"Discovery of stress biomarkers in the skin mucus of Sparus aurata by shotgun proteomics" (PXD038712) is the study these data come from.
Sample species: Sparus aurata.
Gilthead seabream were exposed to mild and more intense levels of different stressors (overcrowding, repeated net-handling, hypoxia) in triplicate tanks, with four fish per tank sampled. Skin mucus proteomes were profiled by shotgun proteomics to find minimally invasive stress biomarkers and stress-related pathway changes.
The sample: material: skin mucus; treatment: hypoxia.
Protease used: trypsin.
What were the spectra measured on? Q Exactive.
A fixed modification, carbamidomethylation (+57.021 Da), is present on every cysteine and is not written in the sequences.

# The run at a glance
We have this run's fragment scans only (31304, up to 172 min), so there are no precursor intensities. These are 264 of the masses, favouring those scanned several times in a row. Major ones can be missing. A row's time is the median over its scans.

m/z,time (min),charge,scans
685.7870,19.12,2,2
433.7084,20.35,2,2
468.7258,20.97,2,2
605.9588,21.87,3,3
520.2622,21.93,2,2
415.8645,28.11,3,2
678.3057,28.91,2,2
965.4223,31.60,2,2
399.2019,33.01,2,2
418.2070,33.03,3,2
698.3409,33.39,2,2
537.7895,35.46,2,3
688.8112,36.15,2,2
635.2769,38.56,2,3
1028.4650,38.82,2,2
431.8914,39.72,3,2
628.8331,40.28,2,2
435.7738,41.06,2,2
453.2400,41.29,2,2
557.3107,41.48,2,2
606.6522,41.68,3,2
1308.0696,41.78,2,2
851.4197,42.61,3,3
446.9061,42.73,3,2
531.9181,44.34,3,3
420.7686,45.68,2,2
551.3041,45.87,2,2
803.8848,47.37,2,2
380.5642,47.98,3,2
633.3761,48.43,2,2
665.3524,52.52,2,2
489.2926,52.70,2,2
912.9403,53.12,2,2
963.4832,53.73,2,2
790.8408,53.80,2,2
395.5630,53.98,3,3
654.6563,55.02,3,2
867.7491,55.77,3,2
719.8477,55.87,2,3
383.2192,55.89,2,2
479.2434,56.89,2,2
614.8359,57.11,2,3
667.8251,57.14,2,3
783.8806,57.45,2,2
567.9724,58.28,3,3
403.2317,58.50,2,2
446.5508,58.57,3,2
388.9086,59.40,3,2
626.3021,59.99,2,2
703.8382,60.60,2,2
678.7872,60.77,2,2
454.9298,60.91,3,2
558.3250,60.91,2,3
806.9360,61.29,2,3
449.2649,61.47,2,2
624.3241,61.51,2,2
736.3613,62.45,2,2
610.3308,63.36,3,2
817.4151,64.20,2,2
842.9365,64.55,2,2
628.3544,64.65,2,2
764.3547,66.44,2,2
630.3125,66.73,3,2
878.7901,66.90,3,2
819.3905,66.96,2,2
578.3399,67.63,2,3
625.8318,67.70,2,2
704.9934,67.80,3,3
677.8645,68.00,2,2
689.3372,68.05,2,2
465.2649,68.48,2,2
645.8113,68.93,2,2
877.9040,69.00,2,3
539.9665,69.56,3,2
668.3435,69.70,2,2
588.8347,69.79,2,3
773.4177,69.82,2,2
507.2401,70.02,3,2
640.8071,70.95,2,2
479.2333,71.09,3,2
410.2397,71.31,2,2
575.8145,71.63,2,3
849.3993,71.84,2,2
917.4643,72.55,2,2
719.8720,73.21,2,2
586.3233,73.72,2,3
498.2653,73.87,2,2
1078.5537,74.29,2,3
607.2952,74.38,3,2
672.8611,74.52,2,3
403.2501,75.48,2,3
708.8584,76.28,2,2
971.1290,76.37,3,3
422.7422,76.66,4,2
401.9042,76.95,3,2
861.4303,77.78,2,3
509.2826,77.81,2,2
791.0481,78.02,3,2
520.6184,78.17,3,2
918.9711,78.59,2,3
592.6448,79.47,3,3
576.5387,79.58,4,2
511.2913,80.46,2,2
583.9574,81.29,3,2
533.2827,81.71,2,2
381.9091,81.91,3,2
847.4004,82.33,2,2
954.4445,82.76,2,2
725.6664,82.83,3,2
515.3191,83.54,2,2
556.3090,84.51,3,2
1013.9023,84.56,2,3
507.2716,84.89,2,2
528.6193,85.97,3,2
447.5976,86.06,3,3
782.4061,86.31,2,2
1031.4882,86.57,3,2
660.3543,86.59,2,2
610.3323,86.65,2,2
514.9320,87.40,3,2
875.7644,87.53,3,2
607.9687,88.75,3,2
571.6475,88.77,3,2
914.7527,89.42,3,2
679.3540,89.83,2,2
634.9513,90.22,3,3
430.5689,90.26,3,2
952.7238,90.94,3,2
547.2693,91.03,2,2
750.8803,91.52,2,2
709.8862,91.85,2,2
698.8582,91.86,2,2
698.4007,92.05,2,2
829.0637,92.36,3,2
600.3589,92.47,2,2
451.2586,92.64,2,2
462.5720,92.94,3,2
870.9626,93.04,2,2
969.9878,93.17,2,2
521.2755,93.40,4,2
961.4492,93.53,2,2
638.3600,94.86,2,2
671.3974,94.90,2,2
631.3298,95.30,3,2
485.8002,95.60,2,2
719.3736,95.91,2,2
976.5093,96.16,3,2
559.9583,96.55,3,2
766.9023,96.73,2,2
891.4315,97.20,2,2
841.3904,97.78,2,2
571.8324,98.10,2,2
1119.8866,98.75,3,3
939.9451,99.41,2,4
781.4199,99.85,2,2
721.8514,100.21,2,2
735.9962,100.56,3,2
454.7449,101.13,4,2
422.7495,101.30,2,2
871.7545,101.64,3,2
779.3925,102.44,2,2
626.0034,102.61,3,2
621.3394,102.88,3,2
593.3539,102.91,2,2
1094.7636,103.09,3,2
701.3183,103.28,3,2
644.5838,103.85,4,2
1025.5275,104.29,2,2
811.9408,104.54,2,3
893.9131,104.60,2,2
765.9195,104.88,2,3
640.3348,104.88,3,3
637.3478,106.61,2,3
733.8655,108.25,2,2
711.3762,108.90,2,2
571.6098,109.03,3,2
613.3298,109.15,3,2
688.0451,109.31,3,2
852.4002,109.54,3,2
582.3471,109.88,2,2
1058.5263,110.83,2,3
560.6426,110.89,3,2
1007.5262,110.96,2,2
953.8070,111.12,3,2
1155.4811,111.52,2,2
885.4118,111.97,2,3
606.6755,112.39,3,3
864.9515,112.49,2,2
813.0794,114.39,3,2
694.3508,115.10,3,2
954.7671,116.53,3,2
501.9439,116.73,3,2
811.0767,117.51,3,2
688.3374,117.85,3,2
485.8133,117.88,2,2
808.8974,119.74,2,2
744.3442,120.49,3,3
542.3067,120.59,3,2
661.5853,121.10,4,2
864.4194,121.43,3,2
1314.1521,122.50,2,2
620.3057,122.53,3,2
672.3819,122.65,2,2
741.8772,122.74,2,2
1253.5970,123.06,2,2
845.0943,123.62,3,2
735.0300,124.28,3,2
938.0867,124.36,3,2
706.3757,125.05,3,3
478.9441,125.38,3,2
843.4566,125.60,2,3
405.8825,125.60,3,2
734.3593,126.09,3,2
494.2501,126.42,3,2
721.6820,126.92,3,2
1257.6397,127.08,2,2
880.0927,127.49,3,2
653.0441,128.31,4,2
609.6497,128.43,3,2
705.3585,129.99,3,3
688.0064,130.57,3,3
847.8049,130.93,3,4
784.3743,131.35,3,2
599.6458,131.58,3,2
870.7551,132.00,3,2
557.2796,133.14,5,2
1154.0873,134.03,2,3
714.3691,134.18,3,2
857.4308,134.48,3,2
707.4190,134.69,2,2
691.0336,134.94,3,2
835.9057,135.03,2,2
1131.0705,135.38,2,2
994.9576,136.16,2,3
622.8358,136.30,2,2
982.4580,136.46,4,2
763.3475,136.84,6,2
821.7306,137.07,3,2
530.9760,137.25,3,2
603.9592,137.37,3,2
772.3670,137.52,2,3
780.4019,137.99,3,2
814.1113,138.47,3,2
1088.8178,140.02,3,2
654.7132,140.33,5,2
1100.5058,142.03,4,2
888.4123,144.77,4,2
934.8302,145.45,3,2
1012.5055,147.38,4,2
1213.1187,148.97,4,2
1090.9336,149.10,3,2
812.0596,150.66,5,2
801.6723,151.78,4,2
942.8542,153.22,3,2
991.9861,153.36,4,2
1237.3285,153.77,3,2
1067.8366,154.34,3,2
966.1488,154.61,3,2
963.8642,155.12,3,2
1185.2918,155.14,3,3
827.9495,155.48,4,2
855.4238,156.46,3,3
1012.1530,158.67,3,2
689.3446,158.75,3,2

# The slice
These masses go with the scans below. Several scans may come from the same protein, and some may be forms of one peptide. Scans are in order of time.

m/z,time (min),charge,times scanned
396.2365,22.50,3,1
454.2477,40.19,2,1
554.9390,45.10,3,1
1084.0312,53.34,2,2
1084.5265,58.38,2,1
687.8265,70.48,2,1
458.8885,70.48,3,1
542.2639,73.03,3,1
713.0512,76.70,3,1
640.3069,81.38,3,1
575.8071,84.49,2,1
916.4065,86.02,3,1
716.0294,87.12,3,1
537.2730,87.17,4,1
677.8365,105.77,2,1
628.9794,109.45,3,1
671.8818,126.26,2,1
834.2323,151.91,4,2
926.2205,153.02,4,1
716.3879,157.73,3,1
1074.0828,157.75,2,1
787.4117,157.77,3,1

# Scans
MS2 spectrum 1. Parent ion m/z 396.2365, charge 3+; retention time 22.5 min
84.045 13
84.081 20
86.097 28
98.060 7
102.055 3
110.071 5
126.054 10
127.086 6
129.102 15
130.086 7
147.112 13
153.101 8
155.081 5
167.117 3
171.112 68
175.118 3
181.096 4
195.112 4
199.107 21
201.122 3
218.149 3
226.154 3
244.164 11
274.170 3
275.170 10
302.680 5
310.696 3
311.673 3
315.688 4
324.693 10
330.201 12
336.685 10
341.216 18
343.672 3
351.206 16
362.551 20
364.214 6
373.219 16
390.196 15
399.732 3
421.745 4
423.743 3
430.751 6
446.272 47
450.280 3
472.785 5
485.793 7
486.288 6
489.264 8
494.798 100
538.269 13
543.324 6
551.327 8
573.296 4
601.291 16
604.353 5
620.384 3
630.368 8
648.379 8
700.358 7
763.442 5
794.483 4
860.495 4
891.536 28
Peak assignments: 494.798: y9++ | 171.112: y3++ | 446.272: y8++ | 891.536: y8+ | 199.107: b2+ | 84.081: imm(K-NH3) | 362.551: y10+++ | 341.216: y3+ | 373.219: b7++ | 129.102: y1-H2O+ | 147.112: y1+ | 330.201: y9+++ | 244.164: y2+ | 324.693: b6++ | 551.327: int(PVRPT) | 648.379: b6+ | 630.368: b6-H2O+ | 130.086: y1-NH3+ | 485.793: y9-H2O++ | 543.324: y10++ | 364.214: b7-H2O++ | 486.288: y9-NH3++ | 181.096: b2-H2O+ | 195.112: int(PP) | 794.483: y7+ | 315.688: b6-H2O++ | 167.117: int(PP-CO) | 226.154: y2-H2O+ | 423.743: b8++ | 450.280: int(PPVR) | 620.384: a6+
Peptide call: TPPPVRPTPPK
Reliability: 99%
Source protein: SH3 domain containing 21 (sh3d21, A0A671XET6)

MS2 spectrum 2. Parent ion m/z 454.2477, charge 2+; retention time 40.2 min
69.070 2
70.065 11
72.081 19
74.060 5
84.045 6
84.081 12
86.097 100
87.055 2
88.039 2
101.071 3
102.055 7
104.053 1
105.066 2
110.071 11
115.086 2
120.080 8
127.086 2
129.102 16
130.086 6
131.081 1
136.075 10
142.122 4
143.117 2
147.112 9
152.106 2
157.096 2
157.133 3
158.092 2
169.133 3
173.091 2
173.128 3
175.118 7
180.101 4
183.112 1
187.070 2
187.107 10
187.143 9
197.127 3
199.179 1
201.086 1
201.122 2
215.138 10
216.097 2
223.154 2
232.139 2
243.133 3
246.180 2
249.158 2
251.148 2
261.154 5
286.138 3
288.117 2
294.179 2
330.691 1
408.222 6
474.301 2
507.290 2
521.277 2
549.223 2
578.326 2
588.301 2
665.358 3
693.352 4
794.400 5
Peak assignments: 86.097: imm(L/I) | 72.081: imm(V) | 129.102: y1-H2O+ | 84.081: imm(K-NH3) | 215.138: b2+ | 147.112: y1+ | 187.143: a2+ | 120.080: imm(F) | 408.222: y3+ | 130.086: y1-NH3+ | 794.400: y7+ | 74.060: imm(T) | 261.154: y2+ | 693.352: y6+ | 197.127: b2-H2O+ | 286.138: int(DAV) | 578.326: y5+ | 87.055: imm(N) | 288.117: int(TDA) | 88.039: imm(D) | 507.290: y4+ | 187.070: int(DA)
Peptide call: LTDAVFNK
Reliability: 99%
Source protein: SH3 domain containing 21 (sh3d21, A0A671XET6)

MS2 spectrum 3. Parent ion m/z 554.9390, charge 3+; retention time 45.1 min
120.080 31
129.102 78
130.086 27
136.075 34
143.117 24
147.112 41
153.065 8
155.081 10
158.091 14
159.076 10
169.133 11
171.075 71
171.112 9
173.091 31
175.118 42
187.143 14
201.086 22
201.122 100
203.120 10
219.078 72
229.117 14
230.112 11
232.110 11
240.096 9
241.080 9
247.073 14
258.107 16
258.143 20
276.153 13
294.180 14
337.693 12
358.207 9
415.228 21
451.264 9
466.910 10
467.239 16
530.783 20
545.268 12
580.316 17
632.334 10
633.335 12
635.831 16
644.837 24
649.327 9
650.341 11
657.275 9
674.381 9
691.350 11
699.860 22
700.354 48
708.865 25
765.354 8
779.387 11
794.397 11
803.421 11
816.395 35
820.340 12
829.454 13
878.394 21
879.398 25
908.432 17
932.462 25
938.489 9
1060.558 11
Peak assignments: 129.102: y1-H2O+ | 219.078: a2+ | 700.354: y11-NH3++ | 147.112: y1+ | 130.086: y1-NH3+ | 708.865: y11++ | 932.462: y7+ | 644.837: y10++ | 699.860: y11-H2O++ | 258.143: y2-H2O+ | 530.783: y8++ | 580.316: y9++ | 635.831: y10-H2O++ | 247.073: b2+ | 276.153: y2+ | 337.693: y5++ | 1060.558: y8+ | 803.421: y6+ | 674.381: y5+
Peptide call: DMQEVKEELREEK
Reliability: 99%
Source protein: SH3 domain containing 21 (sh3d21, A0A671XET6)

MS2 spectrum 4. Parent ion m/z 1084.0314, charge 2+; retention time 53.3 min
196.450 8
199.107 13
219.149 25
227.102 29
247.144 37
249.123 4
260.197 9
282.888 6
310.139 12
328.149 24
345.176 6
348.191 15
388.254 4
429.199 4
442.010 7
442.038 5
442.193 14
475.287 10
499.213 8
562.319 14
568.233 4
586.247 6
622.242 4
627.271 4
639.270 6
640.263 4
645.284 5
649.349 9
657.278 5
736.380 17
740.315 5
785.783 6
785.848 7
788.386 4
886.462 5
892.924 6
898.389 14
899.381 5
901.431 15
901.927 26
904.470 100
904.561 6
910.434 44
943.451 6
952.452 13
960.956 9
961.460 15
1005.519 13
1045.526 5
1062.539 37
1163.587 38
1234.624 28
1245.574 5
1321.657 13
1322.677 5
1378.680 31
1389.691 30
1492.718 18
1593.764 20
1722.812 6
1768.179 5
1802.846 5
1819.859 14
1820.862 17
Peak assignments: 904.470: y9+ | 910.434: y19++ | 1163.587: y12+ | 1062.539: y11+ | 247.144: b2+ | 1378.680: y15+ | 227.102: int(PE) | 1234.624: y13+ | 901.927: y19-NH3++ | 219.149: a2+ | 328.149: int(TPE) | 1593.764: y17+ | 1492.718: y16+ | 736.380: y7+ | 1820.862: y19+ iso1 | 961.460: y20++ iso1 | 901.431: y19-H2O++ | 348.191: b3+ | 442.193: int(PETN) | 1819.859: y19+ | 562.319: y5+ | 1005.519: y10+ | 1321.657: y14+ | 952.452: y20-NH3++ | 199.107: int(TP) | 310.139: int(TPE-H2O) | 475.287: y4+ | 960.956: y20++ | 260.197: y2+ | 649.349: y6+ | 499.213: int(PETNG) | 1722.812: y18+ | 586.247: int(PETNGS) | 1802.846: y19-NH3+ | 1245.574: b13-H2O+ | 886.462: y9-H2O+ | 249.123: int(FT) | 429.199: int(TPET) | 388.254: y3+ | 788.386: y17-H2O++
Peptide call: VFTPETNGSATGTPASSSSQLK
Reliability: 99%
Source protein: LIM domain and actin binding 1a (lima1a, A0A671V811)

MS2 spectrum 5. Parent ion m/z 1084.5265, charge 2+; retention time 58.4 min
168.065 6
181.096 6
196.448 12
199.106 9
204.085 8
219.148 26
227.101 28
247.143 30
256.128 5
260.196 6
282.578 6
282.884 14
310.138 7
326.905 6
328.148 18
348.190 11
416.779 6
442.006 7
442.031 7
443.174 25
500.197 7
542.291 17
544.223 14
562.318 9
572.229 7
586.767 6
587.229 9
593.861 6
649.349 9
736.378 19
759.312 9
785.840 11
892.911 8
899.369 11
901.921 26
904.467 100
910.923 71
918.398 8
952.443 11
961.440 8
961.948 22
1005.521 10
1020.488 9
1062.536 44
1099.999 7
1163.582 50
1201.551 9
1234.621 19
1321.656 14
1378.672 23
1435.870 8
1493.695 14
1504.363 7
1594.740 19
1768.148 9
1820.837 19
Compared with scan 4, this peptide measures about 0.99 Da heavier. Recurring here: scan 4's y7+, y9+, y10+, y11+, y12+, y13+, y14+ and y15+. Moved by the same mass, divided by the ion's charge: that scan's y16+ to 1493.695, y17+ to 1594.740, y19+ to 1820.837, y19++ to 910.923, y20++ to 961.440.
Peak assignments: 904.467: y9+ | 910.923: y19++ | 1163.582: y12+ | 1062.536: y11+ | 247.143: b2+ | 227.101: int(PE) | 901.921: y19-H2O++ | 219.148: a2+ | 443.174: int(PETN(+0.98)) | 1378.672: y15+ | 1594.740: y17+ | 736.378: y7+ | 1234.621: y13+ | 1820.837: y19+ | 328.148: int(TPE) | 1493.695: y16+ | 1321.656: y14+ | 952.443: y20-H2O++ | 348.190: b3+ | 1005.521: y10+ | 199.106: int(TP) | 562.318: y5+ | 587.229: int(PETN(+0.98)GS) | 649.349: y6+ | 961.440: y20++ | 500.197: int(PETN(+0.98)G) | 310.138: int(TPE-H2O) | 260.196: y2+ | 181.096: int(TP-H2O) | 256.128: int(GTP)
Peptide call: VFTPETN(+0.98)GSATGTPASSSSQLK
Reliability: 99%
Source protein: LIM domain and actin binding 1a (lima1a, A0A671V811)

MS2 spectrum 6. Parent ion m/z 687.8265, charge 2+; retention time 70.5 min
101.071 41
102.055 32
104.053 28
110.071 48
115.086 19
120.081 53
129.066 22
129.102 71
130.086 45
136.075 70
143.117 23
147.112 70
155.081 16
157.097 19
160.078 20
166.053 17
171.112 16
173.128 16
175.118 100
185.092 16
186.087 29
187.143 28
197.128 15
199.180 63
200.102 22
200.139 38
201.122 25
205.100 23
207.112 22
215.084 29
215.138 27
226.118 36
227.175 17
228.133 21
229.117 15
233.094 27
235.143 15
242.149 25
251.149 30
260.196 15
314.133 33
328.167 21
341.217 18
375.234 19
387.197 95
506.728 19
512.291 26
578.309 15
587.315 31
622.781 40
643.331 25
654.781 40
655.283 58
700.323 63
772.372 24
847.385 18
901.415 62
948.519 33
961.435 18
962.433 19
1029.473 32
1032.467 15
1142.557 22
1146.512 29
Peak assignments: 175.118: y1+ | 901.415: y7+ | 110.071: imm(H) | 101.071: imm(Q) | 102.055: imm(E) | 1029.473: y8+ | 215.084: b2-H2O+ | 104.053: imm(M) | 233.094: b2+ | 512.291: y4+ | 643.331: y5+ | 772.372: y6+ | 205.100: a2+ | 1142.557: y9+ | 328.167: b3-H2O+ | 375.234: y3+ | 506.728: y8-NH3++
Peptide call: MTLQEEMHSLR
Reliability: 99%
Source protein: SH3 domain containing 21 (sh3d21, A0A671XET6)

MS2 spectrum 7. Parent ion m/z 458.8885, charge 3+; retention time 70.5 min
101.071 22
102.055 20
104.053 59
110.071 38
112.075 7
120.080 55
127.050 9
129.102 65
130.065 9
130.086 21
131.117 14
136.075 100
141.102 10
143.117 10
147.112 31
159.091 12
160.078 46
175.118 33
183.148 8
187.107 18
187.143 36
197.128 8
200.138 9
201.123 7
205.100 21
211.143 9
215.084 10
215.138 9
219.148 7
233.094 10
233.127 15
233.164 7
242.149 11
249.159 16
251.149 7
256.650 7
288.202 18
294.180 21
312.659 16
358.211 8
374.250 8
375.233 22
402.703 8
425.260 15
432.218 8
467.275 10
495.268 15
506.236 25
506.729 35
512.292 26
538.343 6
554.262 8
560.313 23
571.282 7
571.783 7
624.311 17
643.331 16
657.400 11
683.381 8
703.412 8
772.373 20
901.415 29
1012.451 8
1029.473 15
The same neutral mass as scan 6, at another charge and at about the same time. The peaks in common include scan 6's b2+, y1+, y3+, y4+, y5+, y6+, y7+ and y8+.
Peak assignments: 104.053: imm(M) | 110.071: imm(H) | 506.729: y8-NH3++ | 175.118: y1+ | 901.415: y7+ | 512.292: y4+ | 506.236: y8-H2O++ | 375.233: y3+ | 101.071: imm(Q) | 205.100: a2+ | 772.373: y6+ | 102.055: imm(E) | 288.202: y2+ | 643.331: y5+ | 495.268: y4-NH3+ | 1029.473: y8+ | 215.084: b2-H2O+ | 233.094: b2+ | 1012.451: y8-NH3+ | 358.211: y3-NH3+ | 256.650: y4++ | 571.783: y9++
Peptide call: MTLQEEMHSLR
Reliability: 99%
Source protein: SH3 domain containing 21 (sh3d21, A0A671XET6)

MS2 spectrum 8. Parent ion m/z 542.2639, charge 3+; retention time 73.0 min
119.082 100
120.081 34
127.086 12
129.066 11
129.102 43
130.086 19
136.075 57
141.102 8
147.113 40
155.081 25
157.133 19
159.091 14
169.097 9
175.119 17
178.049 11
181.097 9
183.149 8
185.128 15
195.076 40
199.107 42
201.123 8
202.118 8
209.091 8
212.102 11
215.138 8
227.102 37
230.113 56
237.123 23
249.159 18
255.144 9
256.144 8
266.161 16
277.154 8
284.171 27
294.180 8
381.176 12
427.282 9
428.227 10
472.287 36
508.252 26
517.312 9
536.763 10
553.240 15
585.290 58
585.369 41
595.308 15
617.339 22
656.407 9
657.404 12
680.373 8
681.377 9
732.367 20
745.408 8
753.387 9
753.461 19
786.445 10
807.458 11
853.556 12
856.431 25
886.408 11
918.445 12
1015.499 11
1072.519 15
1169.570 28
Peak assignments: 585.290: y10++ | 136.075: imm(Y) | 230.113: b2+ | 129.102: y1-H2O+ | 147.113: y1+ | 1169.570: y10+ | 284.171: y2+ | 508.252: y8++ | 617.339: y5+ | 732.367: y6+ | 130.086: y1-NH3+ | 266.161: y2-H2O+ | 553.240: int(PGPWD) | 1072.519: y9+ | 159.091: imm(W) | 918.445: y7+ | 381.176: int(PEPG) | 1015.499: y8+ | 212.102: b2-H2O+ | 536.763: y9++ | 202.118: a2+
Peptide call: TQPEPGPWDGYIHK
Reliability: 99%
Source protein: Sulfotransferase (SULT1C4, A0A671YMK0)

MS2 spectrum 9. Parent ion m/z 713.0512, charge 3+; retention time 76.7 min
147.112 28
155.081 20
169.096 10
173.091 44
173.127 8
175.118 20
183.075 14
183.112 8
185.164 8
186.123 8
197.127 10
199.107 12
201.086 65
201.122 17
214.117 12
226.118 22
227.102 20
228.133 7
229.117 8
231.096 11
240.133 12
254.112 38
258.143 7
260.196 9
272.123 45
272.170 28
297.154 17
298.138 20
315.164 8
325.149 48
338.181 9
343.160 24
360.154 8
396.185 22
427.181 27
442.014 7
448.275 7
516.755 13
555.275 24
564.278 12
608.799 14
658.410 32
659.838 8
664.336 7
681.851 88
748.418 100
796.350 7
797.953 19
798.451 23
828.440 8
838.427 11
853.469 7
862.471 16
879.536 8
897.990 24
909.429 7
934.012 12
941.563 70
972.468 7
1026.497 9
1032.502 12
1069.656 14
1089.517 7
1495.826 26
Peak assignments: 748.418: y14++ | 941.563: y9+ | 201.086: b2+ | 325.149: b4-H2O+ | 272.123: b3+ | 173.091: a2+ | 254.112: b3-H2O+ | 658.410: y6+ | 147.112: y1+ | 427.181: int(PEAE) | 1495.826: y14+ | 555.275: int(PEAEK) | 343.160: b4+ | 897.990: y17++ | 798.451: y15++ iso1 | 396.185: b5-H2O+ | 227.102: int(PE) | 298.138: int(PEA) | 797.953: y15++ | 201.122: int(SL) | 862.471: y16++ | 1069.656: y10+ | 183.075: b2-H2O+ | 240.133: int(EK-H2O) | 199.107: int(PE-CO) | 214.117: int(AAA) | 197.127: int(VP) | 260.196: y2+ | 229.117: int(EV) | 315.164: a4+ | 173.127: int(SL-CO) | 183.112: int(SL-H2O) | 258.143: int(EK) | 448.275: y4+ | 853.469: y16-H2O++
Peptide call: EAAAAEVPEAEKPSVPLTSLK
Reliability: 99%
Source protein: LIM domain and actin binding 1a (lima1a, A0A671V811)

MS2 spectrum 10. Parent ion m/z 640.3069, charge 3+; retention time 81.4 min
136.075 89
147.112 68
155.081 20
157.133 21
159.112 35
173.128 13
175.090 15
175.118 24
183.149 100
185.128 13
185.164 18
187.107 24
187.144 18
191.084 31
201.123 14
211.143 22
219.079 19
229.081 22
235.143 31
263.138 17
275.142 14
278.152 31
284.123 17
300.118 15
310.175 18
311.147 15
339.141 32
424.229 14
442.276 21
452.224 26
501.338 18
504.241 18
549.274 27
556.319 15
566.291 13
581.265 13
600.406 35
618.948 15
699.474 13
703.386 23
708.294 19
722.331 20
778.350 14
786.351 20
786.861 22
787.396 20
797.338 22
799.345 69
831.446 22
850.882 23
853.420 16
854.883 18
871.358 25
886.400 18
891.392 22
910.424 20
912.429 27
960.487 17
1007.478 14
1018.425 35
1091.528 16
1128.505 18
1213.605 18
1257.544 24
Peak assignments: 183.149: a2+ | 136.075: imm(Y) | 799.345: y6+ | 147.112: y1+ | 339.141: int(SGGH) | 912.429: y7+ | 549.274: b6+ | 1257.544: y10+ | 211.143: b2+ | 1128.505: y9+ | 310.175: y2+ | 504.241: b10++ | 854.883: y15++ | 1007.478: b10+ | 275.142: b6++
Peptide call: PISGGHIETDLPTCMYK
Reliability: 99%
Source protein: Aminoacyl tRNA synthetase complex interacting multifunctional protein 2 (AIMP2, A0A671XE01)

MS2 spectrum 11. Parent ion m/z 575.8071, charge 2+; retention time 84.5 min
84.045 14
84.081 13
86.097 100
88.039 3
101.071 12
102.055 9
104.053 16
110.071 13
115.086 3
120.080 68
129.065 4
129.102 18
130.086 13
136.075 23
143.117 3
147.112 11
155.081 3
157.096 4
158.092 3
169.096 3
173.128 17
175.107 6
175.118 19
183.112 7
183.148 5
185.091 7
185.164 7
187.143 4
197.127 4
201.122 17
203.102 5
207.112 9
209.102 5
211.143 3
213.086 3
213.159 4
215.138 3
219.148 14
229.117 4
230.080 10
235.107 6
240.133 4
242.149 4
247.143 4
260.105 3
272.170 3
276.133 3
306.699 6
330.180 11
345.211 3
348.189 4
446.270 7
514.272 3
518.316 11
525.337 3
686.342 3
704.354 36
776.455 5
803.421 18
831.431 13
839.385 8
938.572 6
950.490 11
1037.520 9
Peak assignments: 86.097: imm(L/I) | 120.080: imm(F) | 704.354: y6+ | 175.118: y1+ | 803.421: y7+ | 173.128: a2+ | 201.122: b2+ | 84.045: imm(E-H2O) | 219.148: int(FV-CO) | 330.180: b3-H2O+ | 950.490: y8+ | 1037.520: y9+ | 102.055: imm(E) | 207.112: int(SF-CO) | 446.270: y4+ | 183.112: b2-H2O+ | 235.107: int(SF) | 247.143: int(FV) | 348.189: b3+ | 229.117: int(VE) | 158.092: y1-NH3+ | 686.342: y6-H2O+
Peptide call: LSFVEESLAR
Reliability: 99%
Source protein: Serpin domain-containing protein (serpinf2a, A0A671VGU4)

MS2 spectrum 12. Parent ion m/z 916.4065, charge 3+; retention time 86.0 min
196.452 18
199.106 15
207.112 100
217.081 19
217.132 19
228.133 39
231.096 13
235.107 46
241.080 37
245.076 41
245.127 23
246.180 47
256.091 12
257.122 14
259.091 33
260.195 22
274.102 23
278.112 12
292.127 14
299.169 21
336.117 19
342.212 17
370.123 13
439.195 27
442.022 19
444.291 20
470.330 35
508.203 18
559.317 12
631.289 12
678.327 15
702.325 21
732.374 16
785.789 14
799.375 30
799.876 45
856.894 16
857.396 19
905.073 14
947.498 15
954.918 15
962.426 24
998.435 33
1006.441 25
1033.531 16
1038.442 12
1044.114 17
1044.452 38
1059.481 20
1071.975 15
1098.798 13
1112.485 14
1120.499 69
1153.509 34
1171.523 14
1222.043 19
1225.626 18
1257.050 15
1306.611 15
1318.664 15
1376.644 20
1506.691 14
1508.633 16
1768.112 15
Peak assignments: 207.112: a2+ | 1120.499: y20++ | 246.180: y2+ | 235.107: b2+ | 998.435: y18++ | 274.102: int(GDT) | 1376.644: y12+ | 336.117: int(YGD) | 508.203: b5+ | 732.374: y6+ | 947.498: y8+ | 1257.050: y23++ | 1071.975: y19++ | 954.918: y17++ | 292.127: b3+ | 256.091: int(GDT-H2O)
Peptide call: AYGDTPFSSGCVEANEDSKLEEDVK
Reliability: 90%
Source protein: glycogenin glucosyltransferase (gyg1a, A0A671VJP0)
Probable co-eluting peptide: GGIAAYNMGDGNVHSYENVDGSTTGRDYSNDVVAR (4+), giving 228.133: b3+ | 299.169: b4+ | 444.291: y4+ | 559.317: y5+

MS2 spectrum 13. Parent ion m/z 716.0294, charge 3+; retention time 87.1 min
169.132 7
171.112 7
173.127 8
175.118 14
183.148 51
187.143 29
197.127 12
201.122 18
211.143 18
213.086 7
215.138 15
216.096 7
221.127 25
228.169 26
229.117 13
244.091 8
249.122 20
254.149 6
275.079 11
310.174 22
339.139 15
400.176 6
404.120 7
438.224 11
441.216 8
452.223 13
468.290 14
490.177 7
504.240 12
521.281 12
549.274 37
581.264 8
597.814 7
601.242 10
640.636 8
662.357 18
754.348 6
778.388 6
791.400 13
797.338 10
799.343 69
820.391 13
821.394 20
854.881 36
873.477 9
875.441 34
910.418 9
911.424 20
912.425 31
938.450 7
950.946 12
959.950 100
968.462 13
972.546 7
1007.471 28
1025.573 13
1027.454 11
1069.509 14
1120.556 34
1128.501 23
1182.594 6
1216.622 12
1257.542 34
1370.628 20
Relative to scan 10, the neutral mass is about 227.17 Da heavier. Shared peaks include that scan's y2+, y6+, y7+, y9+, y10+ and y15++.
Peak assignments: 959.950: y17++ | 799.343: y6+ | 549.274: int(PISGGH) | 854.881: y15++ | 1257.542: y10+ | 912.425: y7+ | 228.169: b2+ | 1128.501: y9+ | 310.174: y2+ | 1370.628: y11+ | 911.424: y16++ | 201.122: int(IS) | 211.143: b2-NH3+ | 339.139: int(SGGH) | 229.117: int(DL) | 950.946: y17-H2O++ | 1216.622: b12-H2O+ | 1027.454: y8+ | 601.242: y4+ | 173.127: int(IS-CO) | 441.216: y3+ | 490.177: int(PTCM) | 400.176: y6++ | 754.348: y12++
Peptide call: VKPISGGHIETDLPTCMYK
Reliability: 99%
Source protein: Aminoacyl tRNA synthetase complex interacting multifunctional protein 2 (AIMP2, A0A671XE01)

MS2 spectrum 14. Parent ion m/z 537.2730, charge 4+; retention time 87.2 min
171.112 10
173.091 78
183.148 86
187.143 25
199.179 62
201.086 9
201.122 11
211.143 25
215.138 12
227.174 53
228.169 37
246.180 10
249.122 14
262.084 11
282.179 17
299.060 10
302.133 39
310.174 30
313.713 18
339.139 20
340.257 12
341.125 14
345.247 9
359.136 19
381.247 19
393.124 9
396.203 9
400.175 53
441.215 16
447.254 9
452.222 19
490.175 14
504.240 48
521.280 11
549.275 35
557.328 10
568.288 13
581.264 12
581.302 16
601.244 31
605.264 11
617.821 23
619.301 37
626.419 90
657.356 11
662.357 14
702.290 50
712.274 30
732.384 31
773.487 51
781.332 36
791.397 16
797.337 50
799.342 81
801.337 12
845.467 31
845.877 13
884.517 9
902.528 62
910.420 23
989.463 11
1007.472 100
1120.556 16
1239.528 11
Same neutral mass as scan 13, in a different charge state and at about the same time. Shared peaks include scan 13's b2+, y2+, y3+, y4+, y6+ and y6++.
Peak assignments: 799.342: y6+ | 400.175: y6++ | 702.290: y5+ | 228.169: b2+ | 781.332: y6-H2O+ | 549.275: int(PISGGH) | 601.244: y4+ | 310.174: y2+ | 211.143: b2-NH3+ | 617.821: b12++ | 339.139: int(SGGH) | 359.136: int(PTC) | 441.215: y3+ | 341.125: int(PTC-H2O) | 490.175: int(PTCM) | 845.877: y15-H2O++ | 1239.528: y10-H2O+ | 393.124: int(TCM)
Peptide call: VKPISGGHIETDLPTCMYK
Reliability: 90%
Source protein: Aminoacyl tRNA synthetase complex interacting multifunctional protein 2 (AIMP2, A0A671XE01)

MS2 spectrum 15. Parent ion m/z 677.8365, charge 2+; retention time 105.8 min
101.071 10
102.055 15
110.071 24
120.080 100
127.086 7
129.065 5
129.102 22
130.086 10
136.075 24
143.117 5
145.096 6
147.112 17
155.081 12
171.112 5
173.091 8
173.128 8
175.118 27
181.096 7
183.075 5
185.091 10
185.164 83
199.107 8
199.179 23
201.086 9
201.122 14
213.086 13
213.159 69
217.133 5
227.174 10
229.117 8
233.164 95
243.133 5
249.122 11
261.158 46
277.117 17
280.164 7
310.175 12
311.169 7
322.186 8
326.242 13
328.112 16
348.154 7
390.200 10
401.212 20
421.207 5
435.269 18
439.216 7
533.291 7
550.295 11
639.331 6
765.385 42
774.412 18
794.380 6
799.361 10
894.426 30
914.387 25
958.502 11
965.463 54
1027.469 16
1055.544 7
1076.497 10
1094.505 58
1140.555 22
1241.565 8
Peak assignments: 120.080: imm(F) | 233.164: a2+ | 1094.505: y9+ | 965.463: y8+ | 261.158: b2+ | 765.385: y6+ | 894.426: y7+ | 175.118: y1+ | 435.269: y3+ | 277.117: int(FE) | 102.055: imm(E) | 201.122: int(DL-CO) | 249.122: int(FE-CO) | 550.295: y4+ | 390.200: b3+ | 1076.497: y9-H2O+ | 101.071: imm(Q) | 201.086: int(EA) | 229.117: int(DL) | 322.186: y2+ | 1241.565: y10+ | 173.091: int(EA-CO) | 348.154: int(FEA) | 183.075: int(EA-H2O)
Peptide call: LFEAESQDLFR
Reliability: 99%
Source protein: EH-domain containing 4 (ehd4, A0A671V8X3)
Probable co-eluting peptide: IVLLDCSLEYK (2+), giving 147.112: y1+ | 213.159: b2+ | 310.175: y2+ | 326.242: b3+ | 439.216: y3+ | 639.331: y5+ | 799.361: y6+ | 914.387: y7+ | 1027.469: y8+ | 1140.555: y9+

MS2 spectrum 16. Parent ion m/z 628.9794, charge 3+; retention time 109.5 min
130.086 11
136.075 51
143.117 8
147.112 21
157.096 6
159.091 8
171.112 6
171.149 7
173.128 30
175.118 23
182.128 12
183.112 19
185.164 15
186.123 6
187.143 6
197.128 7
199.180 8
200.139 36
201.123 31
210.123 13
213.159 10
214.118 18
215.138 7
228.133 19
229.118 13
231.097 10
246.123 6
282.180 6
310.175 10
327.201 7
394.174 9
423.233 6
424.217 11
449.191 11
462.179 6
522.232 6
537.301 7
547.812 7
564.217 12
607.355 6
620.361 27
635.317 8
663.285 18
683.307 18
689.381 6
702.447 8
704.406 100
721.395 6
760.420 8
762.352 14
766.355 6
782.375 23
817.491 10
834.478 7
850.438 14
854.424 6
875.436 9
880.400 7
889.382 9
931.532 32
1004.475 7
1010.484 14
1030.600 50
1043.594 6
Peak assignments: 175.118: y1+ | 782.375: b7+ | 663.285: y5+ | 683.307: b6+ | 762.352: y6+ | 1010.484: b9+ | 564.217: y4+ | 449.191: y3+ | 875.436: y7+ | 1004.475: y8+
Peptide call: NRDPAEVVELVVDNCR
Reliability: 99%
Source protein: Acidic leucine-rich nuclear phosphoprotein 32 family member (LOC115581770, A0A671V0R0)
Probable co-eluting peptide: QVVNIPSFVVR (2+), giving 228.133: b2+ | 327.201: b3+ | 607.355: y5+ | 704.406: y6+ | 817.491: y7+ | 931.532: y8+ | 1030.600: y9+

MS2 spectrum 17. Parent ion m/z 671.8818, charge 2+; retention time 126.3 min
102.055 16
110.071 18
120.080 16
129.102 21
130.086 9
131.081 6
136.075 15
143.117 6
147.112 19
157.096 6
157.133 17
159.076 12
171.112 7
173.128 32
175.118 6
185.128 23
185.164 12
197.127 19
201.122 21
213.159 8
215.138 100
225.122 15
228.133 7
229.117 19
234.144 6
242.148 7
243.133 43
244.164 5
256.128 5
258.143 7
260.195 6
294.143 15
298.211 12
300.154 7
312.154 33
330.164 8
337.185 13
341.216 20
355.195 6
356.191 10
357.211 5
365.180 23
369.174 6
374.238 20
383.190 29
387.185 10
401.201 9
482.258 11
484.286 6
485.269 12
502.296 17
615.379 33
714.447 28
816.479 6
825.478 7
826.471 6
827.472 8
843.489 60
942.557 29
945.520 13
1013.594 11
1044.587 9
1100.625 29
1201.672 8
Peak assignments: 215.138: a2+ | 843.489: y7+ | 243.133: b2+ | 312.154: b3-H2O+ | 615.379: y5+ | 173.128: int(LS-CO) | 383.190: b4-H2O+ | 942.557: y8+ | 1100.625: y10+ | 714.447: y6+ | 201.122: int(LS) | 129.102: y1-H2O+ | 374.238: y3+ | 341.216: int(VLQ) | 229.117: int(VE) | 147.112: y1+ | 502.296: y4+ | 102.055: a1+ | 225.122: b2-H2O+ | 159.076: int(SA) | 185.164: int(VL-CO) | 485.269: y4-NH3+ | 482.258: b5-H2O+ | 1013.594: y9+ | 356.191: int(LQN) | 387.185: int(SAVE) | 130.086: y1-NH3+ | 401.201: b4+ | 213.159: int(VL) | 330.164: b3+ | 258.143: int(SAV) | 825.478: y7-H2O+ | 242.148: int(LQ) | 300.154: int(AVE) | 171.112: int(AV) | 228.133: int(NL) | 143.117: int(AV-CO) | 131.081: int(SA-CO) | 260.195: y2+ | 484.286: y4-H2O+ | 357.211: y3-NH3+
Peptide call: ELSAVEVLQNLK
Reliability: 99%
Source protein: Acidic leucine-rich nuclear phosphoprotein 32 family member (LOC115581770, A0A671V0R0)

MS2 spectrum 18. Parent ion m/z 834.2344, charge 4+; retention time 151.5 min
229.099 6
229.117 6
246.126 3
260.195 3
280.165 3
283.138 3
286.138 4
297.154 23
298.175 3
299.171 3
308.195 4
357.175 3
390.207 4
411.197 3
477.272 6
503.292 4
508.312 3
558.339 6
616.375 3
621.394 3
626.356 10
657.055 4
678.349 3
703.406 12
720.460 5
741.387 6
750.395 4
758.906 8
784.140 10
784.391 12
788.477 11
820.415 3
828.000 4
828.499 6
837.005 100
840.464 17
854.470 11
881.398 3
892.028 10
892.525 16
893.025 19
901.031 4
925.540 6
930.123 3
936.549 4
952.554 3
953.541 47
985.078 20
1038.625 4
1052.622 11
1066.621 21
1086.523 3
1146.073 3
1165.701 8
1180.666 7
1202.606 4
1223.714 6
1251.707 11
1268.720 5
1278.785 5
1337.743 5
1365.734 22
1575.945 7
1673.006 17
Peak assignments: 837.005: y15++ | 953.541: b9+ | 297.154: int(PAQ) | 1365.734: b13+ | 1066.621: b10+ | 985.078: y18++ | 893.025: y16-NH3++ iso1 | 840.464: y7+ | 1673.006: y15+ | 892.525: y16-NH3++ | 703.406: y6+ | 854.470: b8+ | 788.477: y14++ | 1052.622: y9+ | 1251.707: b12+ | 892.028: y16-H2O++ | 626.356: b6+ | 758.906: b15-NH3++ | 1165.701: y10+ | 1180.666: b11+ | 1575.945: y14+ | 558.339: y15+++ | 925.540: a9+ | 741.387: b7+ | 229.117: b2+ | 477.272: b9++ | 828.499: y15-NH3++ | 1337.743: a13+ | 1278.785: y11+ | 657.055: y18+++ | 286.138: b3+ | 828.000: y15-H2O++ | 308.195: int(PPL) | 1038.625: a10+ | 390.207: y3+ | 503.292: y4+ | 901.031: y16++ | 936.549: y17++ | 283.138: int(ANP) | 298.175: int(PLS) | 621.394: int(PPLSLL) | 299.171: int(INA) | 411.197: int(NPAQ) | 508.312: int(PPLSL) | 280.165: int(PLS-H2O) | 616.375: y5+ | 357.175: b4+
Peptide call: DLGALRDIVINANPAQPPLSLLVLHSLLSQR
Reliability: 98%
Source protein: Aminoacyl tRNA synthetase complex interacting multifunctional protein 2 (AIMP2, A0A671XE01)

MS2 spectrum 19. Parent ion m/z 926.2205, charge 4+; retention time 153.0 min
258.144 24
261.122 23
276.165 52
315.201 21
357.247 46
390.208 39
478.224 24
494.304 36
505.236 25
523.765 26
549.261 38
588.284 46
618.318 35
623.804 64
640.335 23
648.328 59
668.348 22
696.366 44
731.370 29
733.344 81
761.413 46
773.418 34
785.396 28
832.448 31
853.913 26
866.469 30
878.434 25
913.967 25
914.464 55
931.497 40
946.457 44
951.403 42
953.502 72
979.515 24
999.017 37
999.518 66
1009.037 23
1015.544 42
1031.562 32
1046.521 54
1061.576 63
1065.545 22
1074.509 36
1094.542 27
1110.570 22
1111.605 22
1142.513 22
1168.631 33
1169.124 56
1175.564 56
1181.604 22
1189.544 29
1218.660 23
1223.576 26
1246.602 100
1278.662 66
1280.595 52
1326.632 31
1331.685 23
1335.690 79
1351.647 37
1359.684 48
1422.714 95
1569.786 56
Peak assignments: 1246.602: b10+ | 1422.714: y14+ | 1335.690: y13+ | 953.502: y9+ | 1278.662: y12+ | 999.518: y20++ iso1 | 623.804: b10++ | 1569.786: y15+ | 1175.564: b9+ | 914.464: b7-NH3+ | 1046.521: b8+ | 1359.684: b11+ | 588.284: b9++ | 357.247: y3+ | 696.366: y6+ | 931.497: b7+ | 999.017: y20++ | 494.304: y4+ | 866.469: y8+ | 785.396: y15++ | 523.765: b8++ | 913.967: y18++ | 258.144: int(LGS) | 1331.685: a11+ | 668.348: y13++ | 1181.604: y11+
Peptide call: LQYRQELDEALTNMGLGSLFSGPDLSGISDHPLK
Reliability: 99%
Source protein: Serpin domain-containing protein (serpinf2a, A0A671VGU4)

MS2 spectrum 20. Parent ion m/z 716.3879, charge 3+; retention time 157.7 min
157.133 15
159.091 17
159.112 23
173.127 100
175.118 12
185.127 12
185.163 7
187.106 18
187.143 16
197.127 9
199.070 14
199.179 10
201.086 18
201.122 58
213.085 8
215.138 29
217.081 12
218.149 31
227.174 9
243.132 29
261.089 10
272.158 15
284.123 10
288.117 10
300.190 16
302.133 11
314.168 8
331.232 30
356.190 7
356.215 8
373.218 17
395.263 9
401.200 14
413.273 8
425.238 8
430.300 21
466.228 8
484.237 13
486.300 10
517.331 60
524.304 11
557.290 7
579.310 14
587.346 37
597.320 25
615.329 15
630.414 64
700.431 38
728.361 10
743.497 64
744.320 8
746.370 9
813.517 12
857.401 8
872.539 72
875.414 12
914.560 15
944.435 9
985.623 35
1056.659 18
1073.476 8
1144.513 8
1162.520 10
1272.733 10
Peak assignments: 173.127: a2+ | 872.539: y8+ | 630.414: y6+ | 743.497: y7+ | 517.331: y5+ | 201.122: b2+ | 985.623: y9+ | 218.149: y2+ | 331.232: y3+ | 215.138: int(TL) | 243.132: int(LE) | 597.320: b6-H2O+ | 159.112: int(SV-CO) | 430.300: y4+ | 1056.659: y10+ | 201.086: int(AE) | 187.106: int(SV) | 187.143: int(TL-CO) | 300.190: int(LSV) | 272.158: b3+ | 157.133: int(LA-CO) | 615.329: b6+ | 401.200: b4+ | 199.070: int(ES-H2O) | 484.237: b5-H2O+ | 217.081: int(ES) | 185.127: int(LA) | 875.414: b8+ | 302.133: int(AET) | 1272.733: y12+ | 284.123: int(AET-H2O) | 288.117: int(SEA) | 1162.520: b11+ | 728.361: b7-H2O+ | 261.089: int(ME) | 199.179: int(IL-CO) | 227.174: int(IL) | 197.127: int(TL-H2O) | 944.435: b9-H2O+ | 746.370: b7+ | 314.168: int(LAE) | 1073.476: b10-H2O+ | 857.401: b8-H2O+ | 1144.513: b11-H2O+ | 356.215: int(LEI) | 413.273: y4-NH3+
Peptide call: SLAETLMESEALEILSVLAK
Reliability: 99%
Source protein: Unc-45 myosin chaperone A (UNC45A, A0A671Y9B2)

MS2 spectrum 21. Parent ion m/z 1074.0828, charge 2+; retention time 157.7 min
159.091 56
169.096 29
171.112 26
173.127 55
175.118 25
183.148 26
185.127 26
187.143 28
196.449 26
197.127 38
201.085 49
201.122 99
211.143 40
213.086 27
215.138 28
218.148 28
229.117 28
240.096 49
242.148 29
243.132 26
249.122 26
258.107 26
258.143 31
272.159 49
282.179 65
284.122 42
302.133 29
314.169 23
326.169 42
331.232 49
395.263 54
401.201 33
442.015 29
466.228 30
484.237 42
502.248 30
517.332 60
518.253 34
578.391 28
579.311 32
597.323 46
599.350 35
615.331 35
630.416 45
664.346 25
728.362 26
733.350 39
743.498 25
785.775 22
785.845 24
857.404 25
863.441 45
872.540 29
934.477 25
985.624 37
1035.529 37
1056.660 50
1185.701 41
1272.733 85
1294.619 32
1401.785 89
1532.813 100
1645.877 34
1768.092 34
Same neutral mass as scan 20, in a different charge state and at about the same time. Recurring here: that scan's y3+, y5+, y6+, y7+, y8+, y9+, y10+ and y12+.
Peak assignments: 1532.813: y14+ | 201.122: b2+ | 1401.785: y13+ | 1272.733: y12+ | 517.332: y5+ | 173.127: a2+ | 1056.660: y10+ | 201.085: int(AE) | 331.232: y3+ | 272.159: b3+ | 597.323: b6-H2O+ | 630.416: y6+ | 284.122: int(AET-H2O) | 484.237: b5-H2O+ | 1185.701: y11+ | 197.127: int(TL-H2O) | 985.624: y9+ | 615.331: b6+ | 401.201: b4+ | 502.248: b5+ | 872.540: y8+ | 302.133: int(AET) | 215.138: int(TL) | 218.148: y2+ | 187.143: int(TL-CO) | 243.132: int(LE) | 185.127: int(LA) | 728.362: b7-H2O+ | 857.404: b8-H2O+ | 743.498: y7+ | 314.169: int(LAE)
Peptide call: SLAETLMESEALEILSVLAK
Reliability: 99%
Source protein: Unc-45 myosin chaperone A (UNC45A, A0A671Y9B2)

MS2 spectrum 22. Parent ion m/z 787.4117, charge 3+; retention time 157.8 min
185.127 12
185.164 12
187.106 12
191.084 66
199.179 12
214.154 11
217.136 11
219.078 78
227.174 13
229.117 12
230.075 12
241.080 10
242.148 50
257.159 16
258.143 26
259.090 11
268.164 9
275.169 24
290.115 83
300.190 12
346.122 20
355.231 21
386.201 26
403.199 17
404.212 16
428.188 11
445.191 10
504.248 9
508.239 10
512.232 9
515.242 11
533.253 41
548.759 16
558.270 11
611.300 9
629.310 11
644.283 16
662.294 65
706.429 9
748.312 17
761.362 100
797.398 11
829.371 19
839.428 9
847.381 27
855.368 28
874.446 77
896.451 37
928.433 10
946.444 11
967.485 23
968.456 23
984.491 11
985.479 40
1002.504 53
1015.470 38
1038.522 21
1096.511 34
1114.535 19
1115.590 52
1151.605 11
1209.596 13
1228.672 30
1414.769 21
Peak assignments: 761.362: y6+ | 290.115: b3+ | 219.078: b2+ | 874.446: y7+ | 191.084: a2+ | 662.294: y5+ | 1002.504: y8+ | 1115.590: y9+ | 242.148: int(LQ) | 533.253: y4+ | 985.479: y8-NH3+ | 1015.470: b10-H2O+ | 1228.672: y10+ | 847.381: b8+ | 258.143: y2-NH3+ | 386.201: y3-H2O+ | 275.169: y2+ | 1414.769: y12+ | 355.231: int(ILQ) | 346.122: int(TED) | 829.371: b8-H2O+ | 1114.535: b11-H2O+ | 403.199: b4+ | 748.312: b7+ | 404.212: y3+ | 257.159: y2-H2O+ | 644.283: y5-H2O+ | 227.174: int(IL) | 229.117: int(VE) | 300.190: int(SVI) | 185.127: int(AL) | 187.106: int(VS) | 199.179: int(IL-CO) | 946.444: b9+ | 259.090: int(EE) | 984.491: y8-H2O+ | 214.154: int(LQ-CO) | 515.242: y4-H2O+ | 241.080: int(EE-H2O) | 445.191: int(TEDV) | 928.433: b9-H2O+ | 504.248: b5+
Peptide call: SMALTEDVVSVILQLVEEEQK
Reliability: 99%
Source protein: Zinc finger, C3HC-type containing 1 (ZC3HC1, A0A671YV78)

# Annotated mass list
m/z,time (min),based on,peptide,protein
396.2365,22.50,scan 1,TPPPVRPTPPK,sh3d21
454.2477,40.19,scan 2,LTDAVFNK,sh3d21
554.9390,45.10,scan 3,DMQEVKEELREEK,sh3d21
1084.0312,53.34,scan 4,VFTPETNGSATGTPASSSSQLK,lima1a
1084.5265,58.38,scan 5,VFTPETN(+0.98)GSATGTPASSSSQLK,lima1a
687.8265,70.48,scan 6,MTLQEEMHSLR,sh3d21
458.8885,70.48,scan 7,MTLQEEMHSLR,sh3d21
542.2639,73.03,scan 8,TQPEPGPWDGYIHK,SULT1C4
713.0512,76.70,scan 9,EAAAAEVPEAEKPSVPLTSLK,lima1a
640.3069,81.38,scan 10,PISGGHIETDLPTCMYK,AIMP2
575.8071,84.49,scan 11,LSFVEESLAR,serpinf2a
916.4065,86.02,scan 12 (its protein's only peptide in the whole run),AYGDTPFSSGCVEANEDSKLEEDVK,gyg1a (rests on one peptide)
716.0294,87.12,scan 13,VKPISGGHIETDLPTCMYK,AIMP2
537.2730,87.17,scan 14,VKPISGGHIETDLPTCMYK,AIMP2
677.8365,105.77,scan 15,LFEAESQDLFR,ehd4
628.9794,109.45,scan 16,NRDPAEVVELVVDNCR,Acidic leucine-rich nuclear phosphoprotein 32 family member (A0A671V0R0)
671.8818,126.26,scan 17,ELSAVEVLQNLK,Acidic leucine-rich nuclear phosphoprotein 32 family member (A0A671V0R0)
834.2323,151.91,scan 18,DLGALRDIVINANPAQPPLSLLVLHSLLSQR,AIMP2
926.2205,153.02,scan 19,LQYRQELDEALTNMGLGSLFSGPDLSGISDHPLK,serpinf2a
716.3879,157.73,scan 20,SLAETLMESEALEILSVLAK,UNC45A
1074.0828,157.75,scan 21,SLAETLMESEALEILSVLAK,UNC45A
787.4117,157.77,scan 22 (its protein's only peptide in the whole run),SMALTEDVVSVILQLVEEEQK,ZC3HC1 (rests on one peptide)

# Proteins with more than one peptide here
- Scans 1, 2, 3, 6 and 7: 4 peptides of SH3 domain containing 21 (sh3d21, A0A671XET6). These scans cover residues 153-160, 415-425, 465-477 and 481-491 of its 494 residues.
- Scans 4, 5 and 9: 2 peptides of LIM domain and actin binding 1a (lima1a, A0A671V811). These scans cover residues 146-166 and 263-284 of its 698 residues.
- Scans 10, 13, 14 and 18: 3 peptides of Aminoacyl tRNA synthetase complex interacting multifunctional protein 2 (AIMP2, A0A671XE01). These scans cover residues 6-24 and 117-147 of its 323 residues.
- Scans 11 and 19: 2 peptides of Serpin domain-containing protein (serpinf2a, A0A671VGU4). These scans cover residues 175-184 and 335-368 of its 499 residues.
- Scans 16 and 17: 2 peptides of Acidic leucine-rich nuclear phosphoprotein 32 family member (LOC115581770, A0A671V0R0). These scans cover residues 13-28 and 102-113 of its 278 residues.